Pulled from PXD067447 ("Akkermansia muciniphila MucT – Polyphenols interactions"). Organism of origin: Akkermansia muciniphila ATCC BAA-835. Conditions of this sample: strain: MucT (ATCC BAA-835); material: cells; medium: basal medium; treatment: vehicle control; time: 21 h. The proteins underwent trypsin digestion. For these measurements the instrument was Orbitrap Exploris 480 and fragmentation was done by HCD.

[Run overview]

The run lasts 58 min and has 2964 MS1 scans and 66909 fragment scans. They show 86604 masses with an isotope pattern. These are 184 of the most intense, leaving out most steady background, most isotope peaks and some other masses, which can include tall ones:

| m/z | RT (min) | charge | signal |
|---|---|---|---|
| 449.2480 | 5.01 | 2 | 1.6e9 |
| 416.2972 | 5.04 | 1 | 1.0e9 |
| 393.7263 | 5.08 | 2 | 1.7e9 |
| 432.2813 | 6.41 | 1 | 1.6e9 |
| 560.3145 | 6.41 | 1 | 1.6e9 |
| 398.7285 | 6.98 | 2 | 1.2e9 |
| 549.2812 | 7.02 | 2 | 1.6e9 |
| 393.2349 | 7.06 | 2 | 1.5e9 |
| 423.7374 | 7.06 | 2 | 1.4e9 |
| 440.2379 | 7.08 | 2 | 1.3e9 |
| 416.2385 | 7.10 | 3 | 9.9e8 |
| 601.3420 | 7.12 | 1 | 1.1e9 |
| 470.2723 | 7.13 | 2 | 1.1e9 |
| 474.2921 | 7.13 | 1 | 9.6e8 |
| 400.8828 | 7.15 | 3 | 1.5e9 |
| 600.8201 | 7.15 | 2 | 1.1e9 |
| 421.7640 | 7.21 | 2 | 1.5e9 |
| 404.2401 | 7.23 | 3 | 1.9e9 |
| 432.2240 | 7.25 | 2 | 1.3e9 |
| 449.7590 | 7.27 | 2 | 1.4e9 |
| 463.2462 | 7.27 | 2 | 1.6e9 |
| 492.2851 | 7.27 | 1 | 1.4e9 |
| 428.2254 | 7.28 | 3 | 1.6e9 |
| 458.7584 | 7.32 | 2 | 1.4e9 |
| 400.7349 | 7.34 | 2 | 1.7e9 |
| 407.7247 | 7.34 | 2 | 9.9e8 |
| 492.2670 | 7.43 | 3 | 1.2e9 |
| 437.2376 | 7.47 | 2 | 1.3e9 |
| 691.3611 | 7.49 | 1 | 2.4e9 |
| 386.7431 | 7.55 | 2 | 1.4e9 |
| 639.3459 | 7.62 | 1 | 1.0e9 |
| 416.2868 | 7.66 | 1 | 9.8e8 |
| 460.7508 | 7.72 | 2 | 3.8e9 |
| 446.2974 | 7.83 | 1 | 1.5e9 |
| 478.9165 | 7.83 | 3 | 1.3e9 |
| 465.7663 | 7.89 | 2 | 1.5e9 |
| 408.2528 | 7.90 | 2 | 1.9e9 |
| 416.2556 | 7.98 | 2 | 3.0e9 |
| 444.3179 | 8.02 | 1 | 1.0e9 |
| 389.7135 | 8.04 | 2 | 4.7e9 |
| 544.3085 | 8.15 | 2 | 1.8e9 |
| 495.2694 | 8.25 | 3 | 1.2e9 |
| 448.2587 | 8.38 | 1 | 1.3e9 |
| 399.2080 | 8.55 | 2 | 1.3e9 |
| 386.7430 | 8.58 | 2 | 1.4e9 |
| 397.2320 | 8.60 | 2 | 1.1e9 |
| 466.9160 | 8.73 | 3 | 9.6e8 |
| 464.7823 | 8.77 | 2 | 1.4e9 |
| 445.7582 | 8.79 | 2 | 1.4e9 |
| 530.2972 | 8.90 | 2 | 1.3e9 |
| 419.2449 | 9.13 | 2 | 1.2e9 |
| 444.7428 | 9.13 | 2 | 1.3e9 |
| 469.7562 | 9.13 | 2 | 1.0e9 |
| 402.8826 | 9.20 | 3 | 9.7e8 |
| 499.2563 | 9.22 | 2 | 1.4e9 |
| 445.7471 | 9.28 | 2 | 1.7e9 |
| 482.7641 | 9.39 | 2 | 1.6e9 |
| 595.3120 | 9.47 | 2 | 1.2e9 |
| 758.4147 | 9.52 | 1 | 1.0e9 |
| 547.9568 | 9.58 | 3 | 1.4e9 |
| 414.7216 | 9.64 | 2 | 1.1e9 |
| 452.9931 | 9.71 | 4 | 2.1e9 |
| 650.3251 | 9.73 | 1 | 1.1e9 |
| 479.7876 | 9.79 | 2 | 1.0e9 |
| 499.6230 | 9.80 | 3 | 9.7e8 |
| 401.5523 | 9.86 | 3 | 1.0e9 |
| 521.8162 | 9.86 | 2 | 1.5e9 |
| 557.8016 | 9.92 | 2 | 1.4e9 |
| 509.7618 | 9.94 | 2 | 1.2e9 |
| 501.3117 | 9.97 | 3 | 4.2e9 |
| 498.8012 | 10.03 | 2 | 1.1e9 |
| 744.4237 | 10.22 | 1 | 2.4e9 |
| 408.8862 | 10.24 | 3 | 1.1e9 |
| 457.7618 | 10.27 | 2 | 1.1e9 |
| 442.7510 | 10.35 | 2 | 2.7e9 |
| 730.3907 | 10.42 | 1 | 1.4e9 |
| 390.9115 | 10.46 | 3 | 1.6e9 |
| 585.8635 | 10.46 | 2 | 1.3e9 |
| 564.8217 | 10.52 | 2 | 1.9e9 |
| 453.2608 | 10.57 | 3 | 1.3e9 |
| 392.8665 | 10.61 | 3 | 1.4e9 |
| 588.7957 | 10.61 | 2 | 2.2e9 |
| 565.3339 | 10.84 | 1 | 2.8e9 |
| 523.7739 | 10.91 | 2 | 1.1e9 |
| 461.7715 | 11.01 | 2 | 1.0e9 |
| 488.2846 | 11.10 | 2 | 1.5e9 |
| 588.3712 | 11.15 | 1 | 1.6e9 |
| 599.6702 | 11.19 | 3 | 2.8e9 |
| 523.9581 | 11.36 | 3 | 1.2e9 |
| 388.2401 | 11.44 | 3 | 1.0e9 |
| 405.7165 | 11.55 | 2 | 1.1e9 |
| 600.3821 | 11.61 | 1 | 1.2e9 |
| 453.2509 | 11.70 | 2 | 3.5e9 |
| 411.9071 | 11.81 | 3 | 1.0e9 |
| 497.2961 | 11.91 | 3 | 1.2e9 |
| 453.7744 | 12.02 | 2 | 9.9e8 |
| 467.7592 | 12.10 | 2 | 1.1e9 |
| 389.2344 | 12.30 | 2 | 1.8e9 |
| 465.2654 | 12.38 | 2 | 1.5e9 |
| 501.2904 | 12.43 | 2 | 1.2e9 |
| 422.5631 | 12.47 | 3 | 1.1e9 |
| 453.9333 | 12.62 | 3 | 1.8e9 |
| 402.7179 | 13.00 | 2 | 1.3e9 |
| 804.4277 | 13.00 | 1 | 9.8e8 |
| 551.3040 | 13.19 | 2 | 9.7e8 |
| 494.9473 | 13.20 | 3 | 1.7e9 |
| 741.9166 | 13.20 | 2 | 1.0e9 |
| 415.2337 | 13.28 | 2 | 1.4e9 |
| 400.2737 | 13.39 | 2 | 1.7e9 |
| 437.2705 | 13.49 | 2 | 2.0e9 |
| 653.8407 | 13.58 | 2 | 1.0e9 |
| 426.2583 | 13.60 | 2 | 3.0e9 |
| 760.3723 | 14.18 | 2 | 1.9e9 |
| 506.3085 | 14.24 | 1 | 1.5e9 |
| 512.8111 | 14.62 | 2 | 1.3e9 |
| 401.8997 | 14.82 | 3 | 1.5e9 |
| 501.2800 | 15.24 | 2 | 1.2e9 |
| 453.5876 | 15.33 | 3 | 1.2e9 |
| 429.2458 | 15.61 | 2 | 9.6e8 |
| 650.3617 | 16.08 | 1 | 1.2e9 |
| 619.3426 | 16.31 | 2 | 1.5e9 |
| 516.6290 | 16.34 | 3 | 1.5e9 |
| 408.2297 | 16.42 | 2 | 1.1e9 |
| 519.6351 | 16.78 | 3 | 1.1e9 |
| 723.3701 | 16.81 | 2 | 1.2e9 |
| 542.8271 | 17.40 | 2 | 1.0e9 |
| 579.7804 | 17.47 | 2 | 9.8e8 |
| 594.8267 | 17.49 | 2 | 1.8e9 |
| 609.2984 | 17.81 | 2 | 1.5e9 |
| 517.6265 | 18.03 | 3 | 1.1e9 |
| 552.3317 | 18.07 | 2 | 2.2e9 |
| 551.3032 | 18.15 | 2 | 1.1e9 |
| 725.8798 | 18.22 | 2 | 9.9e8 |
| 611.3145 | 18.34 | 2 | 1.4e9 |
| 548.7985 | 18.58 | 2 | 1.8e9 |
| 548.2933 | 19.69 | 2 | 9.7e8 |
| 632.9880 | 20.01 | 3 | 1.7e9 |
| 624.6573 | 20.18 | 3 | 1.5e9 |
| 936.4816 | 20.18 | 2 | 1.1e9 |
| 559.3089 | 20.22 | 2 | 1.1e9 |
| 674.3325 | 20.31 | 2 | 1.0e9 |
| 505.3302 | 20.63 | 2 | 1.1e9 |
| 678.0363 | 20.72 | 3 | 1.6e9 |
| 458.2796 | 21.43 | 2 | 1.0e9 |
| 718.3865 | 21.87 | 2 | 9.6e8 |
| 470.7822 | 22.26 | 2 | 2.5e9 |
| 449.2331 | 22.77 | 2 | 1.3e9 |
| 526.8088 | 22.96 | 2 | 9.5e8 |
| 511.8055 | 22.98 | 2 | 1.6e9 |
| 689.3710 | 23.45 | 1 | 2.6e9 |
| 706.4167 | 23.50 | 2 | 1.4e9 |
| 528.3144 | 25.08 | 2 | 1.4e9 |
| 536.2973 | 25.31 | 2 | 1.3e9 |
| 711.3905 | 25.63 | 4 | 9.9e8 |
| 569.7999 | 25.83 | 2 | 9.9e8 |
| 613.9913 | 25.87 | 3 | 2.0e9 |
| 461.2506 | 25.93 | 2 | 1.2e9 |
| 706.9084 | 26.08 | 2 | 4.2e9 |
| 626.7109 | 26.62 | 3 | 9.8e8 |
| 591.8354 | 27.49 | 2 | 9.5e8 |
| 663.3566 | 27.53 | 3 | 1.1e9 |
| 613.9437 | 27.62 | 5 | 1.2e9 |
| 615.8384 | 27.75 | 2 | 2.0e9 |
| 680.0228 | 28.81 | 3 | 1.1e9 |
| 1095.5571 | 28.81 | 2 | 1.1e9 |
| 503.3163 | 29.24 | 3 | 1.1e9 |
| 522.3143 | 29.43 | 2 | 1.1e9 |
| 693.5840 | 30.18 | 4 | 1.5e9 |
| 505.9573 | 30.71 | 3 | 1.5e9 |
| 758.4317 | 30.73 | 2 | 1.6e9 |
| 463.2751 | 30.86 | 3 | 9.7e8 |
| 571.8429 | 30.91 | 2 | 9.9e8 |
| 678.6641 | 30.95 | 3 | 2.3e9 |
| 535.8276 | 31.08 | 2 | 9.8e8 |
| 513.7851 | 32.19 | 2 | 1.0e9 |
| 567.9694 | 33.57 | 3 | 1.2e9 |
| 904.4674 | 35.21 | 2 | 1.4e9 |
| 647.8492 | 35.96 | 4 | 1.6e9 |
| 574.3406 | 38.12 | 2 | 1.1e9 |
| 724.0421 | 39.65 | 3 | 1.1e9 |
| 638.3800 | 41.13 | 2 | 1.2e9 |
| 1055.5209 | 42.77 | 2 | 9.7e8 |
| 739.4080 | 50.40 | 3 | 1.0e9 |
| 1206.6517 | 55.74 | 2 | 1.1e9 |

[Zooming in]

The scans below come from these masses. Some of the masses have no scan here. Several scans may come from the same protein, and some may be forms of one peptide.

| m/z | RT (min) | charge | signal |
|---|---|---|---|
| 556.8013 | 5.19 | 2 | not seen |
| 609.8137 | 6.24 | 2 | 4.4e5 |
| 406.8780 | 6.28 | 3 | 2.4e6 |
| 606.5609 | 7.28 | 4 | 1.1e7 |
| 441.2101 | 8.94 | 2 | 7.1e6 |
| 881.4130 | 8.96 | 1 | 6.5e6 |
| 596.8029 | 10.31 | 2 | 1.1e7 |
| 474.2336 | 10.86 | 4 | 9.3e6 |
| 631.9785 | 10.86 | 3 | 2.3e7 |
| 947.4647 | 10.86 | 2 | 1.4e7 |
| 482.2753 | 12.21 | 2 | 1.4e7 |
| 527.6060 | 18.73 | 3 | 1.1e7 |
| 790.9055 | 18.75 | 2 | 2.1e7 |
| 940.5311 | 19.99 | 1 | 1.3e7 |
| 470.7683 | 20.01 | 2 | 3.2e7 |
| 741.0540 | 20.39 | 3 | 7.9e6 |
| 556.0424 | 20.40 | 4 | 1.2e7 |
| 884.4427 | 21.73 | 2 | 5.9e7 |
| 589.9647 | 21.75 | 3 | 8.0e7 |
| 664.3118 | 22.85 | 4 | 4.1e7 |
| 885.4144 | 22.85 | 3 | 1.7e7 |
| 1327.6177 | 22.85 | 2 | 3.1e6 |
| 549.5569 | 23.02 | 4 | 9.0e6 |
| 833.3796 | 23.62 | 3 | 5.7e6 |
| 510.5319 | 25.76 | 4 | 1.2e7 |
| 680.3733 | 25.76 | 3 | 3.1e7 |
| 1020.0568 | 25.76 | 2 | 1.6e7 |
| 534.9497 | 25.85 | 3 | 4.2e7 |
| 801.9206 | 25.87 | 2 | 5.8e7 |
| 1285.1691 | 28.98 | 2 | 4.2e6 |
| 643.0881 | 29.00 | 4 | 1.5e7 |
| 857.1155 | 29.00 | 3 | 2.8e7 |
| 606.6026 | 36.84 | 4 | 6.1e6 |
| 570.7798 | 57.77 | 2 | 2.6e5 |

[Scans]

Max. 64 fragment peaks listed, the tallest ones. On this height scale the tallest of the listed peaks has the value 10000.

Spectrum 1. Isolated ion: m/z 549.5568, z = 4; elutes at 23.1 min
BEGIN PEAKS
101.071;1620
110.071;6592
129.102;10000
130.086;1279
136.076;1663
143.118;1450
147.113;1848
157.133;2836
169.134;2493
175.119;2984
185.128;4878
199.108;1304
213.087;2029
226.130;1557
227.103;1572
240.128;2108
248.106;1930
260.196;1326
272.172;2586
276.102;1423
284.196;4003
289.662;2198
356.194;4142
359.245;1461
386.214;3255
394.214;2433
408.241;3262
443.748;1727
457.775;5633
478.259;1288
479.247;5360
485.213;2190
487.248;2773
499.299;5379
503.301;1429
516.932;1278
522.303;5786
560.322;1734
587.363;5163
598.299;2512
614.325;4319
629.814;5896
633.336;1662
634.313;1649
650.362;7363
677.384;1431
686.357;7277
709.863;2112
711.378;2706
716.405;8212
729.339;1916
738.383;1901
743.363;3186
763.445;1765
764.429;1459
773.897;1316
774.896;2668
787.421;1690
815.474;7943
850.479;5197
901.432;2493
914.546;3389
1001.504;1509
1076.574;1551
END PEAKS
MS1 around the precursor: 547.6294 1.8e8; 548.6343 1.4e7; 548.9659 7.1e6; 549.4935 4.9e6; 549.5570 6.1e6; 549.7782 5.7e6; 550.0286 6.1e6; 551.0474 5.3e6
ID: RGQHVVSKLNPESLQYLAR (very high, 99%)
From: von Willebrand factor type A (Amuc_1777, B2UMN9)
Marked peaks:
  101.07 immonium Q
  110.07 immonium H
  136.08 immonium Y
  175.12 y1
  240.13 b4++
  289.66 b5++
  478.26 b13+++
  479.25 b4
  503.30 b9++
  522.30 y4
  560.32 b10++
  633.34 y5-NH3
  650.36 y5
  677.38 b6
  716.41 y12++
  763.45 y6
  850.48 y7
  1076.57 y9
Probably mixed in: FAHEIMLAAKSGGGDPDLNPR, charge 4, m/z 549.78; its peaks: y2 272.17, y3 386.21, b4 485.21, y4 499.30, b5 598.30, y5 614.33, y6 711.38, b6 729.34

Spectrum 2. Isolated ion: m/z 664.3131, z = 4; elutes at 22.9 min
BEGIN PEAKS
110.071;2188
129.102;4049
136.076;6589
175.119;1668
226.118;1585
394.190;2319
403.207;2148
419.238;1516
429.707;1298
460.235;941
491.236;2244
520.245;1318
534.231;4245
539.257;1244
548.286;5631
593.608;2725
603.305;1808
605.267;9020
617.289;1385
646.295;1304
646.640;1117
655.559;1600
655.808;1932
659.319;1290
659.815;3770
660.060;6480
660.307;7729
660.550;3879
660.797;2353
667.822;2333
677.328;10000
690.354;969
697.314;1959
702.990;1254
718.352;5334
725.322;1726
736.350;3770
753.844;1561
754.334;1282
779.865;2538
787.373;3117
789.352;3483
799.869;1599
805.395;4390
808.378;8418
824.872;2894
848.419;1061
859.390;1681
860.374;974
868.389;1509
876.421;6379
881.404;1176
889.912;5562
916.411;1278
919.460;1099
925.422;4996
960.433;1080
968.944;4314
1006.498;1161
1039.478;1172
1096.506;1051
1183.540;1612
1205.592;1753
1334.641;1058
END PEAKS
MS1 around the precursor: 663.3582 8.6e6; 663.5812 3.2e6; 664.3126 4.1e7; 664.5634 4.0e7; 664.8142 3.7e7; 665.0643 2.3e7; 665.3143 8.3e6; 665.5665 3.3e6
ID: RFDDALSAYGSHEGAASNKEEMLR (very high, 99%)
From: von Willebrand factor type A (Amuc_1777, B2UMN9)
Marked peaks:
  110.07 immonium H
  136.08 immonium Y
  175.12 y1
  394.19 b7-H2O++
  419.24 y3
  429.71 b8-H2O++
  460.24 y7++
  491.24 y13+++
  520.25 b9++
  534.23 b4
  539.26 y15+++
  548.29 y4
  593.61 y16+++
  603.31 y11++
  605.27 b5
  617.29 y17+++
  646.30 y18+++
  659.32 y5-H2O
  659.82 precursor-H2O++++
  660.06 precursor-NH3++++
  660.31 y5-NH3
  660.80 b12++
  667.82 y12++
  677.33 y5
  690.35 a6
  702.99 b20+++
  718.35 b6
  725.32 b13++
  736.35 y13++
  779.87 y14++
  787.37 b7-H2O
  789.35 b15++
  799.87 y15-NH3++
  808.38 y15++
  824.87 b16++
  859.39 b8-NH3
  868.39 b17++
  876.42 b8
  881.40 y16-NH3++
  889.91 y16++
  916.41 b18-H2O++
  919.46 y7
  960.43 y18-NH3++
  968.94 y18++
  1006.50 y8
  1039.48 b9
  1096.51 b10
  1183.54 b11
  1205.59 y11
  1334.64 y12

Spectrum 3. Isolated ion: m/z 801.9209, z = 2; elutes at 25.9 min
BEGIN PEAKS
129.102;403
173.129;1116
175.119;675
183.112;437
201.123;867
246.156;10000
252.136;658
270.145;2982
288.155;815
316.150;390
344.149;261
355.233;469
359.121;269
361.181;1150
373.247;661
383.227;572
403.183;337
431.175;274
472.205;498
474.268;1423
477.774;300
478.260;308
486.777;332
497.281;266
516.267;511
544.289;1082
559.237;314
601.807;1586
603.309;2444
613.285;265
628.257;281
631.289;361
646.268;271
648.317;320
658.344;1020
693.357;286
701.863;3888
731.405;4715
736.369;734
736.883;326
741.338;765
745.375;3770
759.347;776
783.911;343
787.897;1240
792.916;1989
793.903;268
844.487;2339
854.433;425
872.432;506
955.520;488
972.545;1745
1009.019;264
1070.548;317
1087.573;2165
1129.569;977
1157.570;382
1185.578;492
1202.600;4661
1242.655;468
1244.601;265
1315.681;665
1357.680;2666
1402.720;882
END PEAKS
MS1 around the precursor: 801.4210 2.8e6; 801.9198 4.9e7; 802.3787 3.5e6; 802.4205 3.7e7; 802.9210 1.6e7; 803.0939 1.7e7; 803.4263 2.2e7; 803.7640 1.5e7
ID: LSSIDDQIKEIDAR (very high, 99%)
From: von Willebrand factor type A (Amuc_1777, B2UMN9)
Marked peaks:
  173.13 a2
  175.12 y1
  183.11 b2-H2O
  201.12 b2
  246.16 y2
  270.15 b3-H2O
  288.16 b3
  316.15 int SID
  359.12 int DDQ
  361.18 y3
  383.23 b4-H2O
  403.18 int SSID
  431.18 int SIDD
  472.21 int IDDQ
  474.27 y4
  477.77 y8-H2O++
  478.26 y8-NH3++
  486.78 y8++
  516.27 b5
  544.29 y9++
  601.81 y10++
  603.31 y5
  613.29 b6-H2O
  631.29 b6
  658.34 y11++
  693.36 y12-NH3++
  701.86 y12++
  731.41 y6
  736.37 y13-H2O++
  741.34 b7-H2O
  745.38 y13++
  759.35 b7
  792.92 precursor-H2O++
  844.49 y7
  854.43 b8-H2O
  872.43 b8
  955.52 y8-NH3
  972.55 y8
  1070.55 y9-NH3
  1087.57 y9
  1129.57 b10
  1185.58 y10-NH3
  1202.60 y10
  1242.66 b11
  1315.68 y11
  1357.68 b12
  1402.72 y12

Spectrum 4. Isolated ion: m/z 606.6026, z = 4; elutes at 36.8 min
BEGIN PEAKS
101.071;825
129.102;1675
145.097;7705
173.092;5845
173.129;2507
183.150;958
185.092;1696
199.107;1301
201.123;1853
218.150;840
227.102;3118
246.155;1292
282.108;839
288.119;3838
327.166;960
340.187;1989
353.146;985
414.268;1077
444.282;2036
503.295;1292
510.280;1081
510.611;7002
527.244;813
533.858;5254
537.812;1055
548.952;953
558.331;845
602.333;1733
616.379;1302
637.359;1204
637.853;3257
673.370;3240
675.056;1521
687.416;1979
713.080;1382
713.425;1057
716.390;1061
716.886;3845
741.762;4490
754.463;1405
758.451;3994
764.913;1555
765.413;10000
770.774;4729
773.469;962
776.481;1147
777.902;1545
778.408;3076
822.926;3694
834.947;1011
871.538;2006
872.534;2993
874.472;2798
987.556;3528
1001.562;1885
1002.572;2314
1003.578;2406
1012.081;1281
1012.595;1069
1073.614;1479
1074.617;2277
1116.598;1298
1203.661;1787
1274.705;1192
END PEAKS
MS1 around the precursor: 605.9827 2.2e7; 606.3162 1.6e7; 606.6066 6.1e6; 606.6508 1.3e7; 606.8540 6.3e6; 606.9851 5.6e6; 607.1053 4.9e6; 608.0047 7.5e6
ID: LSSIDDQIKEIDARLAKIPVAK (high, 90%)
From: von Willebrand factor type A (Amuc_1777, B2UMN9)
Marked peaks:
  101.07 immonium Q
  129.10 y1-H2O
  173.13 a2
  201.12 b2
  218.15 y2
  414.27 y4
  533.86 y10++
  675.06 y18+++
  741.76 y20+++
  770.77 y21+++
  776.48 y14++
  1012.08 y18++
Probably mixed in: TADPSAAEAMIAAIKEAR, charge 3, m/z 605.98; its peaks: b2 173.09, y2 246.16, b3 288.12, y4 503.30, y5 616.38, y6 687.42, y7 758.45, y8 871.54, y9 1002.57, y10 1073.61

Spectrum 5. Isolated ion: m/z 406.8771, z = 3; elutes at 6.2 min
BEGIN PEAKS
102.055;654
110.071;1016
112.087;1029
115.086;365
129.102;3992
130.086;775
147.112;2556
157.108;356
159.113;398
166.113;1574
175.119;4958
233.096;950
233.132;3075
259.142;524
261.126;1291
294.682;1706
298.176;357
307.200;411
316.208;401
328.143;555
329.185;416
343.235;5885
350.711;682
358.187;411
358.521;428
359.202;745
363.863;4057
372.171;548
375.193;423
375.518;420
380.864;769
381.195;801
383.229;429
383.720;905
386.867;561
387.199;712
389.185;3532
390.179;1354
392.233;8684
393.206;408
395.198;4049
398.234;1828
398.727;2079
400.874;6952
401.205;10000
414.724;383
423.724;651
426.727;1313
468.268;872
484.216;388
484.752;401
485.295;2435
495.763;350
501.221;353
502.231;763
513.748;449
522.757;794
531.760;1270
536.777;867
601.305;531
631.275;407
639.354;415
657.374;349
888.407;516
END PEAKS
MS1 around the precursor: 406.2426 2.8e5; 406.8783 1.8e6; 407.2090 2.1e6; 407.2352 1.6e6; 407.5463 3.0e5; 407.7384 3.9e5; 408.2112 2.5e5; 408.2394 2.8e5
ID: ESREEKERR (very high, 99%)
From: von Willebrand factor type A (Amuc_1777, B2UMN9)
Marked peaks:
  102.06 a1
  112.09 immonium R-NH3
  157.11 y1-H2O
  166.11 y2++
  175.12 y1
  294.68 y4++
  359.20 y5++
  363.86 y8+++
  400.87 precursor-H2O+++
  401.21 precursor-NH3+++
  414.72 y6-H2O++
  423.72 y6++
  484.22 b4-H2O
  502.23 b4
  513.75 b8-H2O++
  522.76 b8++
  536.78 y8-NH3++
  631.28 b5
  888.41 b7

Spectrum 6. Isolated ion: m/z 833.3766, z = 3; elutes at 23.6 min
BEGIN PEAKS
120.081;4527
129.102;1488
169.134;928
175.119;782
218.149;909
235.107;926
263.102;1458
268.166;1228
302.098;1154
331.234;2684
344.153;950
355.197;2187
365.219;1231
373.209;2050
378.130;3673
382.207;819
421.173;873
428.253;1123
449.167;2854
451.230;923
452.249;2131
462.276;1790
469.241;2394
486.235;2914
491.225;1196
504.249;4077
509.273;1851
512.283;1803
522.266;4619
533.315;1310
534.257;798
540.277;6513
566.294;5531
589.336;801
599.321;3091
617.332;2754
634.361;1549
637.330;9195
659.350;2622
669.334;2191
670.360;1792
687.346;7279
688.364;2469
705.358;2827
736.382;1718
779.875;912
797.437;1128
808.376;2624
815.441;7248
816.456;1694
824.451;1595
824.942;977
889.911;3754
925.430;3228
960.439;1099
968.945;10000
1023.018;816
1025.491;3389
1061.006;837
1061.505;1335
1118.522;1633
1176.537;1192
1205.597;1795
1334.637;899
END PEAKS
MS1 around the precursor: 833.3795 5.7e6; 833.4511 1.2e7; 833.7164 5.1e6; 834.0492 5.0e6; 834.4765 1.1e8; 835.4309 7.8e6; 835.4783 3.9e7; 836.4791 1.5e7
Compared with scan 2, this peptide measures about 156.12 Da lighter. Recurring here: that scan's y1, y11, y12, y14++, y15++, y16++ and y18++.
ID: FDDALSAYGSHEGAASNKEEMLR (moderate, 80%); alternatively FDDALSAYGSHEGAAANKEEM[Oxidation]LR (very low, 10%)
More than one sequence is compatible with the scan.
From: von Willebrand factor type A (Amuc_1777, B2UMN9), if the peptide is right
Marked peaks for the leading candidate:
  120.08 immonium F
  175.12 y1
  235.11 a2
  263.10 b2
  302.10 int DDA
  378.13 b3
  421.17 a4
  449.17 b4
  451.23 y7-H2O++
  779.88 y14++
  808.38 y15++
  889.91 y16++
  925.43 y17++
  960.44 y18-NH3++
  968.95 y18++
  1025.49 y19++
  1061.01 y20++
  1061.51 y20++ isotope
  1118.52 y21++
  1205.60 y11
  1334.64 y12

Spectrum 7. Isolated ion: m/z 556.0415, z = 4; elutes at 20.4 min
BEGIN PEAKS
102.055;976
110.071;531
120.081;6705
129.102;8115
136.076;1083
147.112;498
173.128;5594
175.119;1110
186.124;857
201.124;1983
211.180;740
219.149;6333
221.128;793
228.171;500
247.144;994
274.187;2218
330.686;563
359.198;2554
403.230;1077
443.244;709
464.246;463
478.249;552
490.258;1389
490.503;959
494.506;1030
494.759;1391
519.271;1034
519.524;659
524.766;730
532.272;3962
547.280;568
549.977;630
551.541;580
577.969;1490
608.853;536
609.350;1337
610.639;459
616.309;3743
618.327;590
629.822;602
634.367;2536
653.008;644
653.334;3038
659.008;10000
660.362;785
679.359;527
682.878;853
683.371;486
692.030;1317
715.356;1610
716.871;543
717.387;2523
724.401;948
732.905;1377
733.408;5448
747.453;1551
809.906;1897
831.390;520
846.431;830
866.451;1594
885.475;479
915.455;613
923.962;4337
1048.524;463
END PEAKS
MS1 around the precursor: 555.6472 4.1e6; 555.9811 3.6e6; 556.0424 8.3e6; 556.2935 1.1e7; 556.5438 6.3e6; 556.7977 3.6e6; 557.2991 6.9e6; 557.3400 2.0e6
ID: FVKDIADRLDTTEGKEEVR (very high, 99%)
From: von Willebrand factor type A (Amuc_1777, B2UMN9)
Marked peaks:
  102.06 immonium E
  120.08 immonium F
  175.12 y1
  186.12 int GK
  219.15 a2
  228.17 int VK
  247.14 b2
  274.19 y2
  330.69 y5++
  359.20 y6++
  403.23 y3
  478.25 y12+++
  494.51 y17++++
  494.76 y17++++ isotope
  519.27 y18++++
  519.52 y18++++ isotope
  524.77 y9++
  532.27 y4
  551.54 precursor-H2O++++
  577.97 y15+++
  616.31 y16+++
  629.82 y11-H2O++
  659.01 y17+++
  660.36 y5
  679.36 b12-H2O++
  692.03 y18+++
  716.87 y12++
  717.39 y6
  809.91 y14++
  846.43 y7
  866.45 y15++
  915.46 y16-NH3++
  923.96 y16++
  1048.52 y9

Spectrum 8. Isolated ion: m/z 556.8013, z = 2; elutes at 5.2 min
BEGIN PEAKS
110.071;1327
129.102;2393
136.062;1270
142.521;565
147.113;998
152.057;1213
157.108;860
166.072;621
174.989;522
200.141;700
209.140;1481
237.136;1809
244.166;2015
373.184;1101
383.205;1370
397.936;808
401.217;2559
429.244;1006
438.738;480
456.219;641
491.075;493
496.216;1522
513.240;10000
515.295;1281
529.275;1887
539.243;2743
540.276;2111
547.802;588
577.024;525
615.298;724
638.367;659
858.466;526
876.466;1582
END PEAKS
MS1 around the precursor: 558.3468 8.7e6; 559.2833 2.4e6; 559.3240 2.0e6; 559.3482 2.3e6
ID: HVHTHKEPK (very high, 99%)
From: DUF4332 domain-containing protein (Amuc_0292, B2UMS8)
Marked peaks:
  110.07 immonium H
  129.10 y1-H2O
  147.11 y1
  209.14 a2
  237.14 b2
  244.17 y2
  438.74 y7++
  547.80 precursor-H2O++
  638.37 y5
  858.47 y7-H2O
  876.47 y7

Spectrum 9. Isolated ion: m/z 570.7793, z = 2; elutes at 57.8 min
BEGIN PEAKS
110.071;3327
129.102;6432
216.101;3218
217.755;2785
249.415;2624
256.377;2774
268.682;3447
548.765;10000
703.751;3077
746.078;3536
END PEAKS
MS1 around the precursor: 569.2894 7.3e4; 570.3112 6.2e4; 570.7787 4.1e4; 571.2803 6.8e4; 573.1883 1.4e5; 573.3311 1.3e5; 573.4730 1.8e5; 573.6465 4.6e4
ID: no confident match

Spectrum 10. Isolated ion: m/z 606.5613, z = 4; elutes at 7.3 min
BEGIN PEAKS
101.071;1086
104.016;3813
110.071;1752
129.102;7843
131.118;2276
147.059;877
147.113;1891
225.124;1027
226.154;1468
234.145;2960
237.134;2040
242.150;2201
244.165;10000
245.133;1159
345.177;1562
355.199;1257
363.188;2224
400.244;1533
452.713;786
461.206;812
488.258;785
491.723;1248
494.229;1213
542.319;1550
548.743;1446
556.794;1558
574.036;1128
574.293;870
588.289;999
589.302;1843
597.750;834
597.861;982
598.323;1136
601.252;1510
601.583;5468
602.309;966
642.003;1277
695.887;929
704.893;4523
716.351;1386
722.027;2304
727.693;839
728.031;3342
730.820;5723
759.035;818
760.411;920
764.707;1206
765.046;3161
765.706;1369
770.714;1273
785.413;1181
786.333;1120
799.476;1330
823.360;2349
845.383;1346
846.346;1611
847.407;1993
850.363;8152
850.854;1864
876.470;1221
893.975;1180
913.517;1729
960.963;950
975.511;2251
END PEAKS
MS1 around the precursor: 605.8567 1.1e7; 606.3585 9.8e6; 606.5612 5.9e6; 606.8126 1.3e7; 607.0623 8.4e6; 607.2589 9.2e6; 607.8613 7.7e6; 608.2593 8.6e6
Relative to scan 8, the neutral mass is about 1310.63 Da heavier. Shared peaks include that scan's y1, y2 and y7.
ID: LQEEHSYQPAKHVHTHKEPK (high, 90%)
From: DUF4332 domain-containing protein (Amuc_0292, B2UMS8)
Marked peaks:
  101.07 immonium Q
  110.07 immonium H
  129.10 y1-H2O
  147.11 y1
  225.12 b2-NH3
  226.15 y2-H2O
  242.15 b2
  244.17 y2
  355.20 y3-H2O
  602.31 precursor-NH3++++
  642.00 y16+++
  695.89 y12-H2O++
  704.89 y12++
  728.03 y18+++
  760.41 y13-NH3++
  770.71 y19+++
  876.47 y7
  893.98 y15++

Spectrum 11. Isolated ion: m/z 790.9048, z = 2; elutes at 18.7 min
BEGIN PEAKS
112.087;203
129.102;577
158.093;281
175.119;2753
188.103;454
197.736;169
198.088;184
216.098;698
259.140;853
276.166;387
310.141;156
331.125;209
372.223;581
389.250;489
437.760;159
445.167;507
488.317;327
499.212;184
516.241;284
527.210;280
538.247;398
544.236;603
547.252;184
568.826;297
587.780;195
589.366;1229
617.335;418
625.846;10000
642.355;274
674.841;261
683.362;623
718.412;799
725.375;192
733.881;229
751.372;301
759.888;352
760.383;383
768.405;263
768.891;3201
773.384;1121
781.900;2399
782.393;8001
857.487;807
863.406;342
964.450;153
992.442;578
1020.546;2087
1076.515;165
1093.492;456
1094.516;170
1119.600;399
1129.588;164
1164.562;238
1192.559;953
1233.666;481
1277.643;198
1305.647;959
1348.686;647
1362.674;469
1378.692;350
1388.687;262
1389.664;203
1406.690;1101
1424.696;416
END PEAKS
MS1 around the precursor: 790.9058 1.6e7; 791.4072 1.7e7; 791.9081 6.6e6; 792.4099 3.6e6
ID: NTDNVYRETVLTR (very high, 99%)
From: Acetolactate synthase small subunit (Amuc_0809, B2UQA7)
Marked peaks:
  112.09 immonium R-NH3
  158.09 y1-NH3
  175.12 y1
  188.10 a2
  198.09 b2-H2O
  216.10 b2
  259.14 y2-NH3
  276.17 y2
  331.13 b3
  372.22 y3-NH3
  389.25 y3
  437.76 y7++
  445.17 b4
  488.32 y4
  516.24 a5
  527.21 b5-NH3
  538.25 b9-H2O++
  544.24 b5
  547.25 b9++
  568.83 y9++
  587.78 b10-H2O++
  589.37 y5
  617.34 y10-NH3++
  625.85 y10++
  674.84 y11-NH3++
  683.36 y11++
  718.41 y6
  725.38 y12-NH3++
  733.88 y12++
  781.90 precursor-H2O++
  782.39 precursor-NH3++
  857.49 y7-NH3
  863.41 b7
  964.45 a8
  992.44 b8
  1020.55 y8-NH3
  1093.49 b9
  1164.56 a10
  1192.56 b10
  1233.67 y10-NH3
  1277.64 a11
  1305.65 b11
  1348.69 y11-NH3
  1378.69 a12
  1388.69 b12-H2O
  1389.66 b12-NH3
  1406.69 b12

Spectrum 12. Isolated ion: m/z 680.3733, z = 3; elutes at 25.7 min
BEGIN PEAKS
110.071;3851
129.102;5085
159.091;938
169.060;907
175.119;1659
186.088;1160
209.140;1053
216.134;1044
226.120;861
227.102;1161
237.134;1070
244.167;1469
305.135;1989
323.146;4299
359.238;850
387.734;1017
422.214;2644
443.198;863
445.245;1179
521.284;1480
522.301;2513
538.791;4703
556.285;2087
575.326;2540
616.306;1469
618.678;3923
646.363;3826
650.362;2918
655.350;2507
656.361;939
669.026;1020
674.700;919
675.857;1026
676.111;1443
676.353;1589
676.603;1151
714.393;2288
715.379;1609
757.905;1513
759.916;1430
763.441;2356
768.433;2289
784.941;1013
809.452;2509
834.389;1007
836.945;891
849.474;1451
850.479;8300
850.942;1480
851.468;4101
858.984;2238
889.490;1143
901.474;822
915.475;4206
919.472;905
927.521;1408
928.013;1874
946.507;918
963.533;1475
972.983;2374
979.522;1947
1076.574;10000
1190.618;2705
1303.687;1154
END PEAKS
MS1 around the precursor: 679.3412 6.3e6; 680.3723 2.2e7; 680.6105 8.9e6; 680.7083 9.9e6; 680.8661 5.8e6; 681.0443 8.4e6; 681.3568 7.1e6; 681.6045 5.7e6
Relative to scan 1, the neutral mass is about 156.10 Da lighter. Recurring here: scan 1's y1, y4, y5, y6, y7 and y9. Moved by the same mass: that scan's b4 to 323.15 (b3 here), b6 to 521.28 (b5 here).
ID: GQHVVSKLNPESLQYLAR (very high, 99%)
From: von Willebrand factor type A (Amuc_1777, B2UMN9)
Marked peaks:
  110.07 immonium H
  169.06 b2-NH3
  175.12 y1
  186.09 b2
  209.14 int HV-CO
  216.13 int SK
  227.10 int PE
  237.13 int HV
  305.14 b3-H2O
  323.15 b3
  359.24 y3
  422.21 b4
  521.28 b5
  522.30 y4
  538.79 y9++
  618.68 y16+++
  650.36 y5
  674.70 precursor-NH3+++
  759.92 y13++
  763.44 y6
  809.45 y14++
  850.48 y7
  858.98 y15++
  927.52 y16++
  946.51 b9-NH3
  963.53 b9
  979.52 y8
  1076.57 y9
  1190.62 y10
  1303.69 y11
Probably mixed in: RGDNLVIIADGKNKILYTTDGSEPK, charge 4, m/z 680.12; its peaks: y2 244.17, b4 443.20, b5 556.29, b6 655.35, b7 768.43, y8 834.39

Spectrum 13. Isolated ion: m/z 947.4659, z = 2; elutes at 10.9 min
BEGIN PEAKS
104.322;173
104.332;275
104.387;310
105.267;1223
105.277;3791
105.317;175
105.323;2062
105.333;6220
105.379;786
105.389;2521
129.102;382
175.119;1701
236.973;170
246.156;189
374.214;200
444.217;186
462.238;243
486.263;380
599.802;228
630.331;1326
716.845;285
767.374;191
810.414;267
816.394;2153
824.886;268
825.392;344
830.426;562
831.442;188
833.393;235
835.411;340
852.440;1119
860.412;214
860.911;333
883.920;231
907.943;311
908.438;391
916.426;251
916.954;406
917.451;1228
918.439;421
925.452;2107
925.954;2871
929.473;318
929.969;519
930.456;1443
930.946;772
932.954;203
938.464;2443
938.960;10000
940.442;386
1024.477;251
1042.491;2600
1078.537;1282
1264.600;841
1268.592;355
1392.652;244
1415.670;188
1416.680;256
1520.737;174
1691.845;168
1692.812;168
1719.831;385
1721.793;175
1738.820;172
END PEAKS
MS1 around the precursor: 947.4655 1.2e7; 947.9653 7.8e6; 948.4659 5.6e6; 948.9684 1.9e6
ID: KTMTFSRPEGEQQQAR (very high, 99%)
From: von Willebrand factor type A (Amuc_1777, B2UMN9)
Marked peaks:
  175.12 y1
  246.16 y2
  374.21 y3
  462.24 b4
  599.80 y10++
  630.33 y5
  716.85 y12++
  767.37 y13++
  816.39 y7
  824.89 b14++
  825.39 b14++ isotope
  835.41 b7-NH3
  852.44 b7
  860.41 b15++
  860.91 b15++ isotope
  938.46 precursor-H2O++
  938.96 precursor-NH3++
  1024.48 y9-H2O
  1042.49 y9
  1078.54 b9
  1264.60 b11
  1268.59 y11-NH3
  1392.65 b12
  1415.67 y12-NH3
  1416.68 y12-NH3 isotope
  1719.83 b15

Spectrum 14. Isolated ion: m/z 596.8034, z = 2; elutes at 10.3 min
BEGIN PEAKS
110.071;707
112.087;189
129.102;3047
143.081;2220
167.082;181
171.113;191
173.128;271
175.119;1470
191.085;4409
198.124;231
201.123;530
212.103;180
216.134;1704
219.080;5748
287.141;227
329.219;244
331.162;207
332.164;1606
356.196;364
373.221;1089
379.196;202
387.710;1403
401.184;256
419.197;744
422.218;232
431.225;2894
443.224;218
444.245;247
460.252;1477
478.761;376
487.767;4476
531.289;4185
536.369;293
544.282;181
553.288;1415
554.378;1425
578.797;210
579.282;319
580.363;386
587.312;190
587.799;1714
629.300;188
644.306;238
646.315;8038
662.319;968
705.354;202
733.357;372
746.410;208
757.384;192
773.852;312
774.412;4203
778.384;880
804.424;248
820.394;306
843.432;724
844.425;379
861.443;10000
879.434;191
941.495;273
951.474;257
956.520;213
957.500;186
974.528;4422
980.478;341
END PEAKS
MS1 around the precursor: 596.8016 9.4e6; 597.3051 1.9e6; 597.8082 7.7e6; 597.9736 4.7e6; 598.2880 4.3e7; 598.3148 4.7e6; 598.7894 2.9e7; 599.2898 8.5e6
ID: SMLSKDASPTR (very high, 99%)
From: von Willebrand factor type A (Amuc_1777, B2UMN9)
Marked peaks:
  112.09 immonium R-NH3
  173.13 int LS-CO
  175.12 y1
  191.09 a2
  198.12 int SK-H2O
  201.12 int LS
  216.13 int SK
  219.08 b2
  329.22 int LSK
  331.16 int SKD
  332.16 b3
  356.20 y3-NH3
  373.22 y3
  379.20 y7-NH3++
  387.71 y7++
  401.18 b4-H2O
  419.20 b4
  422.22 y8-H2O++
  431.23 y8++
  443.22 y4-NH3
  444.25 int LSKD
  460.25 y4
  478.76 y9-H2O++
  487.77 y9++
  531.29 y5
  544.28 y10-H2O++
  553.29 y10++
  587.80 precursor-H2O++
  644.31 b6-H2O
  646.32 y6
  662.32 b6
  733.36 b7
  757.38 y7-NH3
  774.41 y7
  820.39 b8
  843.43 y8-H2O
  844.43 y8-NH3
  861.44 y8
  956.52 y9-H2O
  957.50 y9-NH3
  974.53 y9

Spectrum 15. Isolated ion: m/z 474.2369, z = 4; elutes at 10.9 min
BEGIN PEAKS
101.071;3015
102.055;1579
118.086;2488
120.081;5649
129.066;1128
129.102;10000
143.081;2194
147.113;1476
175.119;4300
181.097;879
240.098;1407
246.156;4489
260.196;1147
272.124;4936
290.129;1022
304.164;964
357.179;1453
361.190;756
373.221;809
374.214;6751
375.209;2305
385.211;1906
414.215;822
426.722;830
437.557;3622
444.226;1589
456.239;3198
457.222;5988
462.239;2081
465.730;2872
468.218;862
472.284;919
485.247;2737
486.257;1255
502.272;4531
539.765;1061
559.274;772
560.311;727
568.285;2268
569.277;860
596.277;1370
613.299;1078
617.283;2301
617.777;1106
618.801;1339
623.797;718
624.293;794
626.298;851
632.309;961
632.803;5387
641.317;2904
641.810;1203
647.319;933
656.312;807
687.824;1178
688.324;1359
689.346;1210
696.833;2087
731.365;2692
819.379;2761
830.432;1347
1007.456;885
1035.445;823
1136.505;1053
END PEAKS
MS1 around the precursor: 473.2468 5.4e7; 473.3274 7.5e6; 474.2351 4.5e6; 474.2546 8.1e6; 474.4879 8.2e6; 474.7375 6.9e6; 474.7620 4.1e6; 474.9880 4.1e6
Same neutral mass as scan 13, at another charge and at about the same time. Recurring here: scan 13's b4, y1, y2 and y3.
ID: KTMTFSRPEGEQQQAR (very high, 99%)
From: von Willebrand factor type A (Amuc_1777, B2UMN9)
Marked peaks:
  101.07 immonium Q
  102.06 immonium E
  120.08 immonium F
  175.12 y1
  181.10 b3++
  246.16 y2
  361.19 b3
  374.21 y3
  426.72 b7++
  444.23 b4-H2O
  462.24 b4
  485.25 y4-NH3
  502.27 y4
  539.77 b9++
  559.27 b10-H2O++
  568.29 b10++
  623.80 b11-H2O++
  624.29 b11-NH3++
  632.80 b11++
  687.82 b12-H2O++
  688.32 b12-NH3++
  696.83 b12++

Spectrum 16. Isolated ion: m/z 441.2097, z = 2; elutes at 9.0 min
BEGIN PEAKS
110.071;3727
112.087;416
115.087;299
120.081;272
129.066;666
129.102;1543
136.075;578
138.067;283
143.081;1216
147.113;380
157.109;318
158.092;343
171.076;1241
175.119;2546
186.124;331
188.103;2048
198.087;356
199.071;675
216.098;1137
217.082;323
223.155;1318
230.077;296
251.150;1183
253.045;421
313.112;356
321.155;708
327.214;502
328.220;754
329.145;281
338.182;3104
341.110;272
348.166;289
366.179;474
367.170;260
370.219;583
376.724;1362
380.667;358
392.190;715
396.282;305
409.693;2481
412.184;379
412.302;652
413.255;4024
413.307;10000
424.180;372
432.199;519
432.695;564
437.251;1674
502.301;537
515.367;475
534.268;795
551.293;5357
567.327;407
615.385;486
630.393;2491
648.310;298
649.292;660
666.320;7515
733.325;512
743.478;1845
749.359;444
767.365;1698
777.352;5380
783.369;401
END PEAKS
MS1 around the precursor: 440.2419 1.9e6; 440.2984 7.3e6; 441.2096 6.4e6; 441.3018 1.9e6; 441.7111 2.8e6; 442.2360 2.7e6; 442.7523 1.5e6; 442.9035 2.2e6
ID: NTDNVYR (very high, 99%)
From: Acetolactate synthase small subunit (Amuc_0809, B2UQA7)
Marked peaks:
  112.09 immonium R-NH3
  136.08 immonium Y
  157.11 y1-H2O
  158.09 y1-NH3
  175.12 y1
  188.10 a2
  198.09 b2-H2O
  199.07 b2-NH3
  216.10 b2
  313.11 b3-H2O
  321.16 y2-NH3
  329.15 int DNV
  338.18 y2
  432.20 precursor-H2O++
  432.70 precursor-NH3++
  437.25 y3
  534.27 y4-NH3
  551.29 y4
  648.31 y5-H2O
  649.29 y5-NH3
  666.32 y5
  749.36 y6-H2O
  767.37 y6
Probably mixed in: HLDVIRK, charge 2, m/z 440.77; its peaks: y1 147.11, b2 251.15, b3 366.18, y4 515.37, y5 630.39, y6 743.48

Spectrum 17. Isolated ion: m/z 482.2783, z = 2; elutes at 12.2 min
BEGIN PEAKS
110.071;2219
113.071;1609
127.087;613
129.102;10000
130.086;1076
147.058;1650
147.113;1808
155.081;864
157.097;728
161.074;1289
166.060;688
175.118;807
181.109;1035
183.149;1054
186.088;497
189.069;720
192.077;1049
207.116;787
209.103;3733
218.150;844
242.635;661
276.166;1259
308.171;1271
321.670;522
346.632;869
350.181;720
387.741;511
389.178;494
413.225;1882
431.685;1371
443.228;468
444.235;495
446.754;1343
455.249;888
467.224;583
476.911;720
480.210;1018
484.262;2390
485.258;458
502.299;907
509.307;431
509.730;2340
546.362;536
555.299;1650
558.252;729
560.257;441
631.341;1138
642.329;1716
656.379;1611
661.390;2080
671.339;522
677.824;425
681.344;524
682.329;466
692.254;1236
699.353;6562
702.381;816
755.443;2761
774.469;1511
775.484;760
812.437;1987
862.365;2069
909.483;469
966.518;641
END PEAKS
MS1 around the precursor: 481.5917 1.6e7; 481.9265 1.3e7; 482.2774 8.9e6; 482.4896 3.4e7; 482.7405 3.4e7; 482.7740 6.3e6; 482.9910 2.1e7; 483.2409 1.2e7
ID: AHVFSFKK (high, 90%)
From: DUF4332 domain-containing protein (Amuc_0292, B2UMS8)
Marked peaks:
  110.07 immonium H
  129.10 y1-H2O
  130.09 y1-NH3
  147.11 y1
  181.11 a2
  209.10 b2
  308.17 b3
  446.75 y7++
  509.31 y4
  656.38 y5
  755.44 y6
Probably mixed in: NKEALNAAEANVAK, charge 3, m/z 481.59; its peaks: y2 218.15, b4 443.23, y5 502.30, y6 631.34, y7 702.38

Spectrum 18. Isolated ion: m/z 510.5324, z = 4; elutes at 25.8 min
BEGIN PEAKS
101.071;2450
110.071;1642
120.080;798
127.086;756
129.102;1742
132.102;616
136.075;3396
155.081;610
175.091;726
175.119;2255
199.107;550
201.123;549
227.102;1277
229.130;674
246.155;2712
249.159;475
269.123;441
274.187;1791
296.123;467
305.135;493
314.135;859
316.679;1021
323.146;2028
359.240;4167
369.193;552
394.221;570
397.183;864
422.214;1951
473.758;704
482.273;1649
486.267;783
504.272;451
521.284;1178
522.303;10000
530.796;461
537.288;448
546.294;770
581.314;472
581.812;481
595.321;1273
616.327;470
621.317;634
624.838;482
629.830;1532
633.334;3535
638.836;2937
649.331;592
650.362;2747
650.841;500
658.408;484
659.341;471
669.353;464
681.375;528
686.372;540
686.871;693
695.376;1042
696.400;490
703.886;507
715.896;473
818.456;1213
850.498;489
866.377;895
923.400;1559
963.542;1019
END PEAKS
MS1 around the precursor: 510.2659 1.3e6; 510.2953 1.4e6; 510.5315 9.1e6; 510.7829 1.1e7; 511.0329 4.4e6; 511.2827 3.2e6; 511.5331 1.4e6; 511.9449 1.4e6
Same neutral mass as scan 12, at another charge and at about the same time. Shared peaks include scan 12's b3, b4, b5, b9, y1, y3, y4 and y5.
ID: GQHVVSKLNPESLQYLAR (very high, 99%)
From: von Willebrand factor type A (Amuc_1777, B2UMN9)
Marked peaks:
  101.07 immonium Q
  110.07 immonium H
  136.08 immonium Y
  175.12 y1
  199.11 int PE-CO
  201.12 int SL
  227.10 int PE
  229.13 y2-NH3
  246.16 y2
  296.12 int PES-H2O
  305.14 b3-H2O
  314.14 int PES
  323.15 b3
  359.24 y3
  394.22 a4
  422.21 b4
  473.76 b9-NH3++
  482.27 b9++
  521.28 b5
  522.30 y4
  530.80 b10++
  595.32 b11++
  629.83 b12-H2O++
  633.33 y5-NH3
  638.84 b12++
  650.36 y5
  686.37 b13-H2O++
  686.87 b13-NH3++
  695.38 b13++
  963.54 b9

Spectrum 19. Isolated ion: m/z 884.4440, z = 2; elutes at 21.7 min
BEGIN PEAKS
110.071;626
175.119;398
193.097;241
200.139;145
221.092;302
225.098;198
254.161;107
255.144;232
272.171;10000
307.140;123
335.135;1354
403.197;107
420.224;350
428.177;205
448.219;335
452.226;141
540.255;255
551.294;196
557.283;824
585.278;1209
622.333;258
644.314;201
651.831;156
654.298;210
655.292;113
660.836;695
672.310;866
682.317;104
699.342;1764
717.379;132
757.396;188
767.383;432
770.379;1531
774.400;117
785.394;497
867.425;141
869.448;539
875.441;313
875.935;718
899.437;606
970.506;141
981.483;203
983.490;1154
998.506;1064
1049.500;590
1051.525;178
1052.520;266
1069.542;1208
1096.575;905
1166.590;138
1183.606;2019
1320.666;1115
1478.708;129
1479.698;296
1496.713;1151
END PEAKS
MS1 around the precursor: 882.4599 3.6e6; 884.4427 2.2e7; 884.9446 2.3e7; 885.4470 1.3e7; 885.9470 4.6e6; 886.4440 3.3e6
ID: GYNIHSLNVAPSQDPR (very high, 99%)
From: Acetolactate synthase small subunit (Amuc_0809, B2UQA7)
Marked peaks:
  110.07 immonium H
  175.12 y1
  193.10 a2
  221.09 b2
  225.10 int HS
  254.16 y2-H2O
  255.14 y2-NH3
  272.17 y2
  307.14 a3
  335.14 b3
  420.22 a4
  428.18 int PSQD
  448.22 b4
  452.23 int NIHS
  557.28 a5
  585.28 b5
  644.31 a6
  651.83 y12-H2O++
  654.30 b6-H2O
  660.84 y12++
  672.31 b6
  682.32 y6-NH3
  699.34 y6
  717.38 y13++
  757.40 a7
  767.38 b7-H2O
  770.38 y7
  774.40 y14++
  785.39 b7
  869.45 y8
  875.44 precursor-H2O++
  875.94 precursor-NH3++
  899.44 b8
  970.51 a9
  981.48 b9-NH3
  983.49 y9
  998.51 b9
  1051.53 b10-H2O
  1052.52 b10-NH3
  1069.54 b10
  1096.58 y10
  1166.59 b11
  1183.61 y11
  1320.67 y12
  1478.71 b14-H2O
  1479.70 b14-NH3
  1496.71 b14

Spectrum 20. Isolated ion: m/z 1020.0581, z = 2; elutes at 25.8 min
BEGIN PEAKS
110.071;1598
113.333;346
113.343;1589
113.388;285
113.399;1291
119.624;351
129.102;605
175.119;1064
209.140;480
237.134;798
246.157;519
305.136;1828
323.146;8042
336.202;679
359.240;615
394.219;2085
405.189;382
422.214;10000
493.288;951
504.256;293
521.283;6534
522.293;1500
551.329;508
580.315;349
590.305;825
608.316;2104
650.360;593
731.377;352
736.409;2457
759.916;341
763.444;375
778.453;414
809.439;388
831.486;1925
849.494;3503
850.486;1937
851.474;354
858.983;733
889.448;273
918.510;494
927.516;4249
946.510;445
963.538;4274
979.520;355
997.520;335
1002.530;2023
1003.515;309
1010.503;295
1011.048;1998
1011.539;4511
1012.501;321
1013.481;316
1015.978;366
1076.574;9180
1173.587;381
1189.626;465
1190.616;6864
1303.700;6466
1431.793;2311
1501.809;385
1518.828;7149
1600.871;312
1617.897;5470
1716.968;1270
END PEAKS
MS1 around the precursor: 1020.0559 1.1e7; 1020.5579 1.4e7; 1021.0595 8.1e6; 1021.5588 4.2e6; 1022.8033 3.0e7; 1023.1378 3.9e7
The same neutral mass as scan 18, at another charge and at about the same time. The peaks in common include that scan's b3, b4, b5, b9, y1, y2, y3 and y5.
ID: GQHVVSKLNPESLQYLAR (very high, 99%)
From: von Willebrand factor type A (Amuc_1777, B2UMN9)
Marked peaks:
  110.07 immonium H
  175.12 y1
  209.14 int HV-CO
  237.13 int HV
  246.16 y2
  305.14 b3-H2O
  323.15 b3
  336.20 int HVV
  359.24 y3
  394.22 a4
  405.19 b4-NH3
  422.21 b4
  493.29 a5
  504.26 b5-NH3
  521.28 b5
  590.31 b6-H2O
  608.32 b6
  650.36 y5
  736.41 b7
  759.92 y13++
  763.44 y6
  831.49 b8-H2O
  849.49 b8
  850.49 y7
  858.98 y15++
  918.51 y16-H2O++
  927.52 y16++
  946.51 b9-NH3
  963.54 b9
  979.52 y8
  1011.05 precursor-H2O++
  1011.54 precursor-NH3++
  1076.57 y9
  1173.59 y10-NH3
  1189.63 b11
  1190.62 y10
  1303.70 y11
  1431.79 y12
  1501.81 y13-NH3
  1518.83 y13
  1600.87 y14-NH3
  1617.90 y14
  1716.97 y15

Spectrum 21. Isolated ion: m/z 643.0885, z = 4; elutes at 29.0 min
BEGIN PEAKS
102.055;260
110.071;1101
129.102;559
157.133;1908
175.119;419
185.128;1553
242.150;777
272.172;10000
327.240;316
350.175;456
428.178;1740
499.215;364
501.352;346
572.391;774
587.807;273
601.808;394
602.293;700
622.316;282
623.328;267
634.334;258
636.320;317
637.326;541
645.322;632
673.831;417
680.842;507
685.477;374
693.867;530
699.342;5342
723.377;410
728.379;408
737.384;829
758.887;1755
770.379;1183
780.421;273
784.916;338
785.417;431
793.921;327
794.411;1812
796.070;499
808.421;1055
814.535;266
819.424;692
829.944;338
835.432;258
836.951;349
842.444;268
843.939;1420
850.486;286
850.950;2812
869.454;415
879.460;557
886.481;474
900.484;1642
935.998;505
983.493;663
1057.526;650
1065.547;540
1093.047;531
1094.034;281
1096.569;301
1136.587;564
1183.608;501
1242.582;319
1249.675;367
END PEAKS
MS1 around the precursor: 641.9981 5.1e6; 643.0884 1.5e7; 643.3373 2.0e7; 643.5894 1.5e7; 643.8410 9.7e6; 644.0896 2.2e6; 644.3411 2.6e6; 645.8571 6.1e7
Against scan 19, the neutral mass is about 801.45 Da heavier. Recurring here: scan 19's y1, y2, y6, y7, y8, y9, y10 and y11. Shifted by that mass: scan 19's b3 to 1136.59 (b11 here), b4 to 1249.68 (b12 here).
ID: IAGLFSGRGYNIHSLNVAPSQDPR (very high, 99%)
From: Acetolactate synthase small subunit (Amuc_0809, B2UQA7)
Marked peaks:
  110.07 immonium H
  157.13 a2
  175.12 y1
  185.13 b2
  242.15 b3
  272.17 y2
  350.18 y6++
  428.18 int PSQD
  602.29 y5
  693.87 b13++
  699.34 y6
  728.38 b21+++
  737.38 b14++
  770.38 y7
  784.92 b15-H2O++
  785.42 b15-H2O++ isotope
  793.92 b15++
  819.42 y23+++
  842.44 b9-NH3
  850.95 b16++
  869.45 y8
  900.48 b17++
  936.00 b18++
  983.49 y9
  1096.57 y10
  1136.59 b11
  1183.61 y11
  1249.68 b12

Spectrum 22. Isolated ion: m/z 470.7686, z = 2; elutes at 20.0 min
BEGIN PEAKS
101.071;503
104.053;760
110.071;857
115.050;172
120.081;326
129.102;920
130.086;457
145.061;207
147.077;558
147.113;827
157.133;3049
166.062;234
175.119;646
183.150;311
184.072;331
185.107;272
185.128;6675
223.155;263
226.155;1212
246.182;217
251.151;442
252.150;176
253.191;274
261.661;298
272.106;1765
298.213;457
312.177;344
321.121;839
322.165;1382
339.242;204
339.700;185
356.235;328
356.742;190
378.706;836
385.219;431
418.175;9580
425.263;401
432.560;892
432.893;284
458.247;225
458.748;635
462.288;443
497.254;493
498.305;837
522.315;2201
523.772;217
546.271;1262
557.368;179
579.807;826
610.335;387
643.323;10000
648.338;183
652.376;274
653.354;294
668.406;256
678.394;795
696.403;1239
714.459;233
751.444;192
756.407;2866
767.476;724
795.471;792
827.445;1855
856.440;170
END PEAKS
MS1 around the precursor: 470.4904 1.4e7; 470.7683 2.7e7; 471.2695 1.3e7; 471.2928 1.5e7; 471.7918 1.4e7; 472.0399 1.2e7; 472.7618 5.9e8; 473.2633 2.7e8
ID: IALPKPC[Propionamide]Q (high, 90%)
From: Acetolactate synthase small subunit (Amuc_0809, B2UQA7)
Marked peaks:
  101.07 immonium Q
  147.08 y1
  157.13 a2
  185.13 b2
  226.16 int PK
  272.11 int PC[Propionamide]
  298.21 b3
  321.12 y2
  322.17 y5++
  378.71 y6++
  418.18 y3
  497.25 int PKPC[Propionamide]
  546.27 y4
  643.32 y5
  756.41 y6
  827.45 y7

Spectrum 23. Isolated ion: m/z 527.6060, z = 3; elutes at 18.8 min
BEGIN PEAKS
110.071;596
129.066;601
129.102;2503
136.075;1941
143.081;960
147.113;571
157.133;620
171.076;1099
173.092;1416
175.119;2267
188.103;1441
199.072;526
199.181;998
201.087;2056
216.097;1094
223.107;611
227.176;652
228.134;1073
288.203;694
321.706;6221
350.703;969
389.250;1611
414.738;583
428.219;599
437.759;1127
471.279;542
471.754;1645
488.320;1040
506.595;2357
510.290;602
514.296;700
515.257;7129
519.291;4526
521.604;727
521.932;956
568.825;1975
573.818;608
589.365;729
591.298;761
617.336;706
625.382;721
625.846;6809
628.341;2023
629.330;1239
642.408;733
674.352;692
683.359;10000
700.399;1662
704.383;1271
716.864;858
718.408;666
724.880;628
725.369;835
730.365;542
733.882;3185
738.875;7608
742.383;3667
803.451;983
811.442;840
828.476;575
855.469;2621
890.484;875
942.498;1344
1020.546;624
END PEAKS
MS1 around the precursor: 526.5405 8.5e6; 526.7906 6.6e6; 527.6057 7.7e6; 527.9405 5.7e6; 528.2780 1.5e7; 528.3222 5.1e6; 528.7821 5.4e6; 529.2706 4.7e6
Same neutral mass as scan 11, in a different charge state and at about the same time. Recurring here: that scan's y4, y5, y6, y7++, y9++, y10++, y11++ and y12++.
ID: NTDNVYRETVLTR (very high, 99%)
From: Acetolactate synthase small subunit (Amuc_0809, B2UQA7)
Marked peaks:
  136.08 immonium Y
  175.12 y1
  188.10 a2
  199.07 b2-NH3
  216.10 b2
  350.70 y6-H2O++
  389.25 y3
  437.76 y7++
  488.32 y4
  510.29 y8-H2O++
  519.29 y8++
  521.60 precursor-H2O+++
  521.93 precursor-NH3+++
  568.83 y9++
  589.37 y5
  617.34 y10-NH3++
  625.85 y10++
  674.35 y11-H2O++
  683.36 y11++
  700.40 y6-H2O
  718.41 y6
  724.88 y12-H2O++
  725.37 y12-NH3++
  733.88 y12++
  1020.55 y8-NH3
Probably mixed in: YSVLVESEK, charge 2, m/z 527.28; its peaks: y1 147.11, y5 591.30, y6 704.38, y7 803.45, y8 890.48

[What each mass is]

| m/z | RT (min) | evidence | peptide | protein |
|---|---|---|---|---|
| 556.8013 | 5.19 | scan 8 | HVHTHKEPK | DUF4332 domain-containing protein (B2UMS8) |
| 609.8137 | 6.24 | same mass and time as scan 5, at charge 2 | ESREEKERR | von Willebrand factor type A (B2UMN9) |
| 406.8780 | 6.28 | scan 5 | ESREEKERR | von Willebrand factor type A (B2UMN9) |
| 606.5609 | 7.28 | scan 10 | LQEEHSYQPAKHVHTHKEPK | DUF4332 domain-containing protein (B2UMS8) |
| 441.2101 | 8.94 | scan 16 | NTDNVYR | Acetolactate synthase small subunit (B2UQA7) |
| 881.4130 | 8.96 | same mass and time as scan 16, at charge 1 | NTDNVYR | Acetolactate synthase small subunit (B2UQA7) |
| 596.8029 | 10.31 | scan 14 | SMLSKDASPTR | von Willebrand factor type A (B2UMN9) |
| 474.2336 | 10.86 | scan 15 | KTMTFSRPEGEQQQAR | von Willebrand factor type A (B2UMN9) |
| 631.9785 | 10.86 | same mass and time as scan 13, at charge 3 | KTMTFSRPEGEQQQAR | von Willebrand factor type A (B2UMN9) |
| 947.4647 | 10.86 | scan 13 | KTMTFSRPEGEQQQAR | von Willebrand factor type A (B2UMN9) |
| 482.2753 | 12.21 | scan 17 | AHVFSFKK | DUF4332 domain-containing protein (B2UMS8) |
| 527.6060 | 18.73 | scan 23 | NTDNVYRETVLTR | Acetolactate synthase small subunit (B2UQA7) |
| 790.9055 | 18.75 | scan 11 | NTDNVYRETVLTR | Acetolactate synthase small subunit (B2UQA7) |
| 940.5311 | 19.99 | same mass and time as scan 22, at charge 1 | IALPKPC[Propionamide]Q | Acetolactate synthase small subunit (B2UQA7) |
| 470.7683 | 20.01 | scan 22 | IALPKPC[Propionamide]Q | Acetolactate synthase small subunit (B2UQA7) |
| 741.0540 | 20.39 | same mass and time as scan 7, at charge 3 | FVKDIADRLDTTEGKEEVR | von Willebrand factor type A (B2UMN9) |
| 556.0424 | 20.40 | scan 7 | FVKDIADRLDTTEGKEEVR | von Willebrand factor type A (B2UMN9) |
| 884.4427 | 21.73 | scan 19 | GYNIHSLNVAPSQDPR | Acetolactate synthase small subunit (B2UQA7) |
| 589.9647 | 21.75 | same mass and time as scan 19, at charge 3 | GYNIHSLNVAPSQDPR | Acetolactate synthase small subunit (B2UQA7) |
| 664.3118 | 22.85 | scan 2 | RFDDALSAYGSHEGAASNKEEMLR | von Willebrand factor type A (B2UMN9) |
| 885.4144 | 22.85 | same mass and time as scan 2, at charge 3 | RFDDALSAYGSHEGAASNKEEMLR | von Willebrand factor type A (B2UMN9) |
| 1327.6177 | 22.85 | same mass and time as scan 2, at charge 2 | RFDDALSAYGSHEGAASNKEEMLR | von Willebrand factor type A (B2UMN9) |
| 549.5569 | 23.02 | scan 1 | RGQHVVSKLNPESLQYLAR | von Willebrand factor type A (B2UMN9) |
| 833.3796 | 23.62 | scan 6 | FDDALSAYGSHEGAASNKEEMLR (uncertain) | von Willebrand factor type A (B2UMN9), if the peptide is right |
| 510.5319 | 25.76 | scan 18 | GQHVVSKLNPESLQYLAR | von Willebrand factor type A (B2UMN9) |
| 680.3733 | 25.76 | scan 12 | GQHVVSKLNPESLQYLAR | von Willebrand factor type A (B2UMN9) |
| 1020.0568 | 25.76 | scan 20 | GQHVVSKLNPESLQYLAR | von Willebrand factor type A (B2UMN9) |
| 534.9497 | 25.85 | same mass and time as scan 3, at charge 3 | LSSIDDQIKEIDAR | von Willebrand factor type A (B2UMN9) |
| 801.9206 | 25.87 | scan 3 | LSSIDDQIKEIDAR | von Willebrand factor type A (B2UMN9) |
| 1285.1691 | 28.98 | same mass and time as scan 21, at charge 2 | IAGLFSGRGYNIHSLNVAPSQDPR | Acetolactate synthase small subunit (B2UQA7) |
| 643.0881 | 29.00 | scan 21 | IAGLFSGRGYNIHSLNVAPSQDPR | Acetolactate synthase small subunit (B2UQA7) |
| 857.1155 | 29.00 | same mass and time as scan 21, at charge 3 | IAGLFSGRGYNIHSLNVAPSQDPR | Acetolactate synthase small subunit (B2UQA7) |
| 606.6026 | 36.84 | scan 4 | LSSIDDQIKEIDARLAKIPVAK | von Willebrand factor type A (B2UMN9) |
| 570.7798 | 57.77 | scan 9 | not assigned | - |

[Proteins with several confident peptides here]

- Scans 1, 2, 3, 4, 5, 7, 12, 13, 14, 15, 18 and 20: 9 peptides of von Willebrand factor type A (Amuc_1777, B2UMN9). These scans cover residues 100-110, 248-266, 284-302, 452-489, 498-521 and 715-723 of its 754 residues. Scan 6 may belong here too.
- Scans 8, 10 and 17: 3 peptides of DUF4332 domain-containing protein (Amuc_0292, B2UMS8). These scans cover residues 125-144 and 223-230 of its 280 residues.
- Scans 11, 16, 19, 21, 22 and 23: 5 peptides of Acetolactate synthase small subunit (Amuc_0809, B2UQA7). These scans cover residues 20-43, 79-91 and 153-160 of its 160 residues.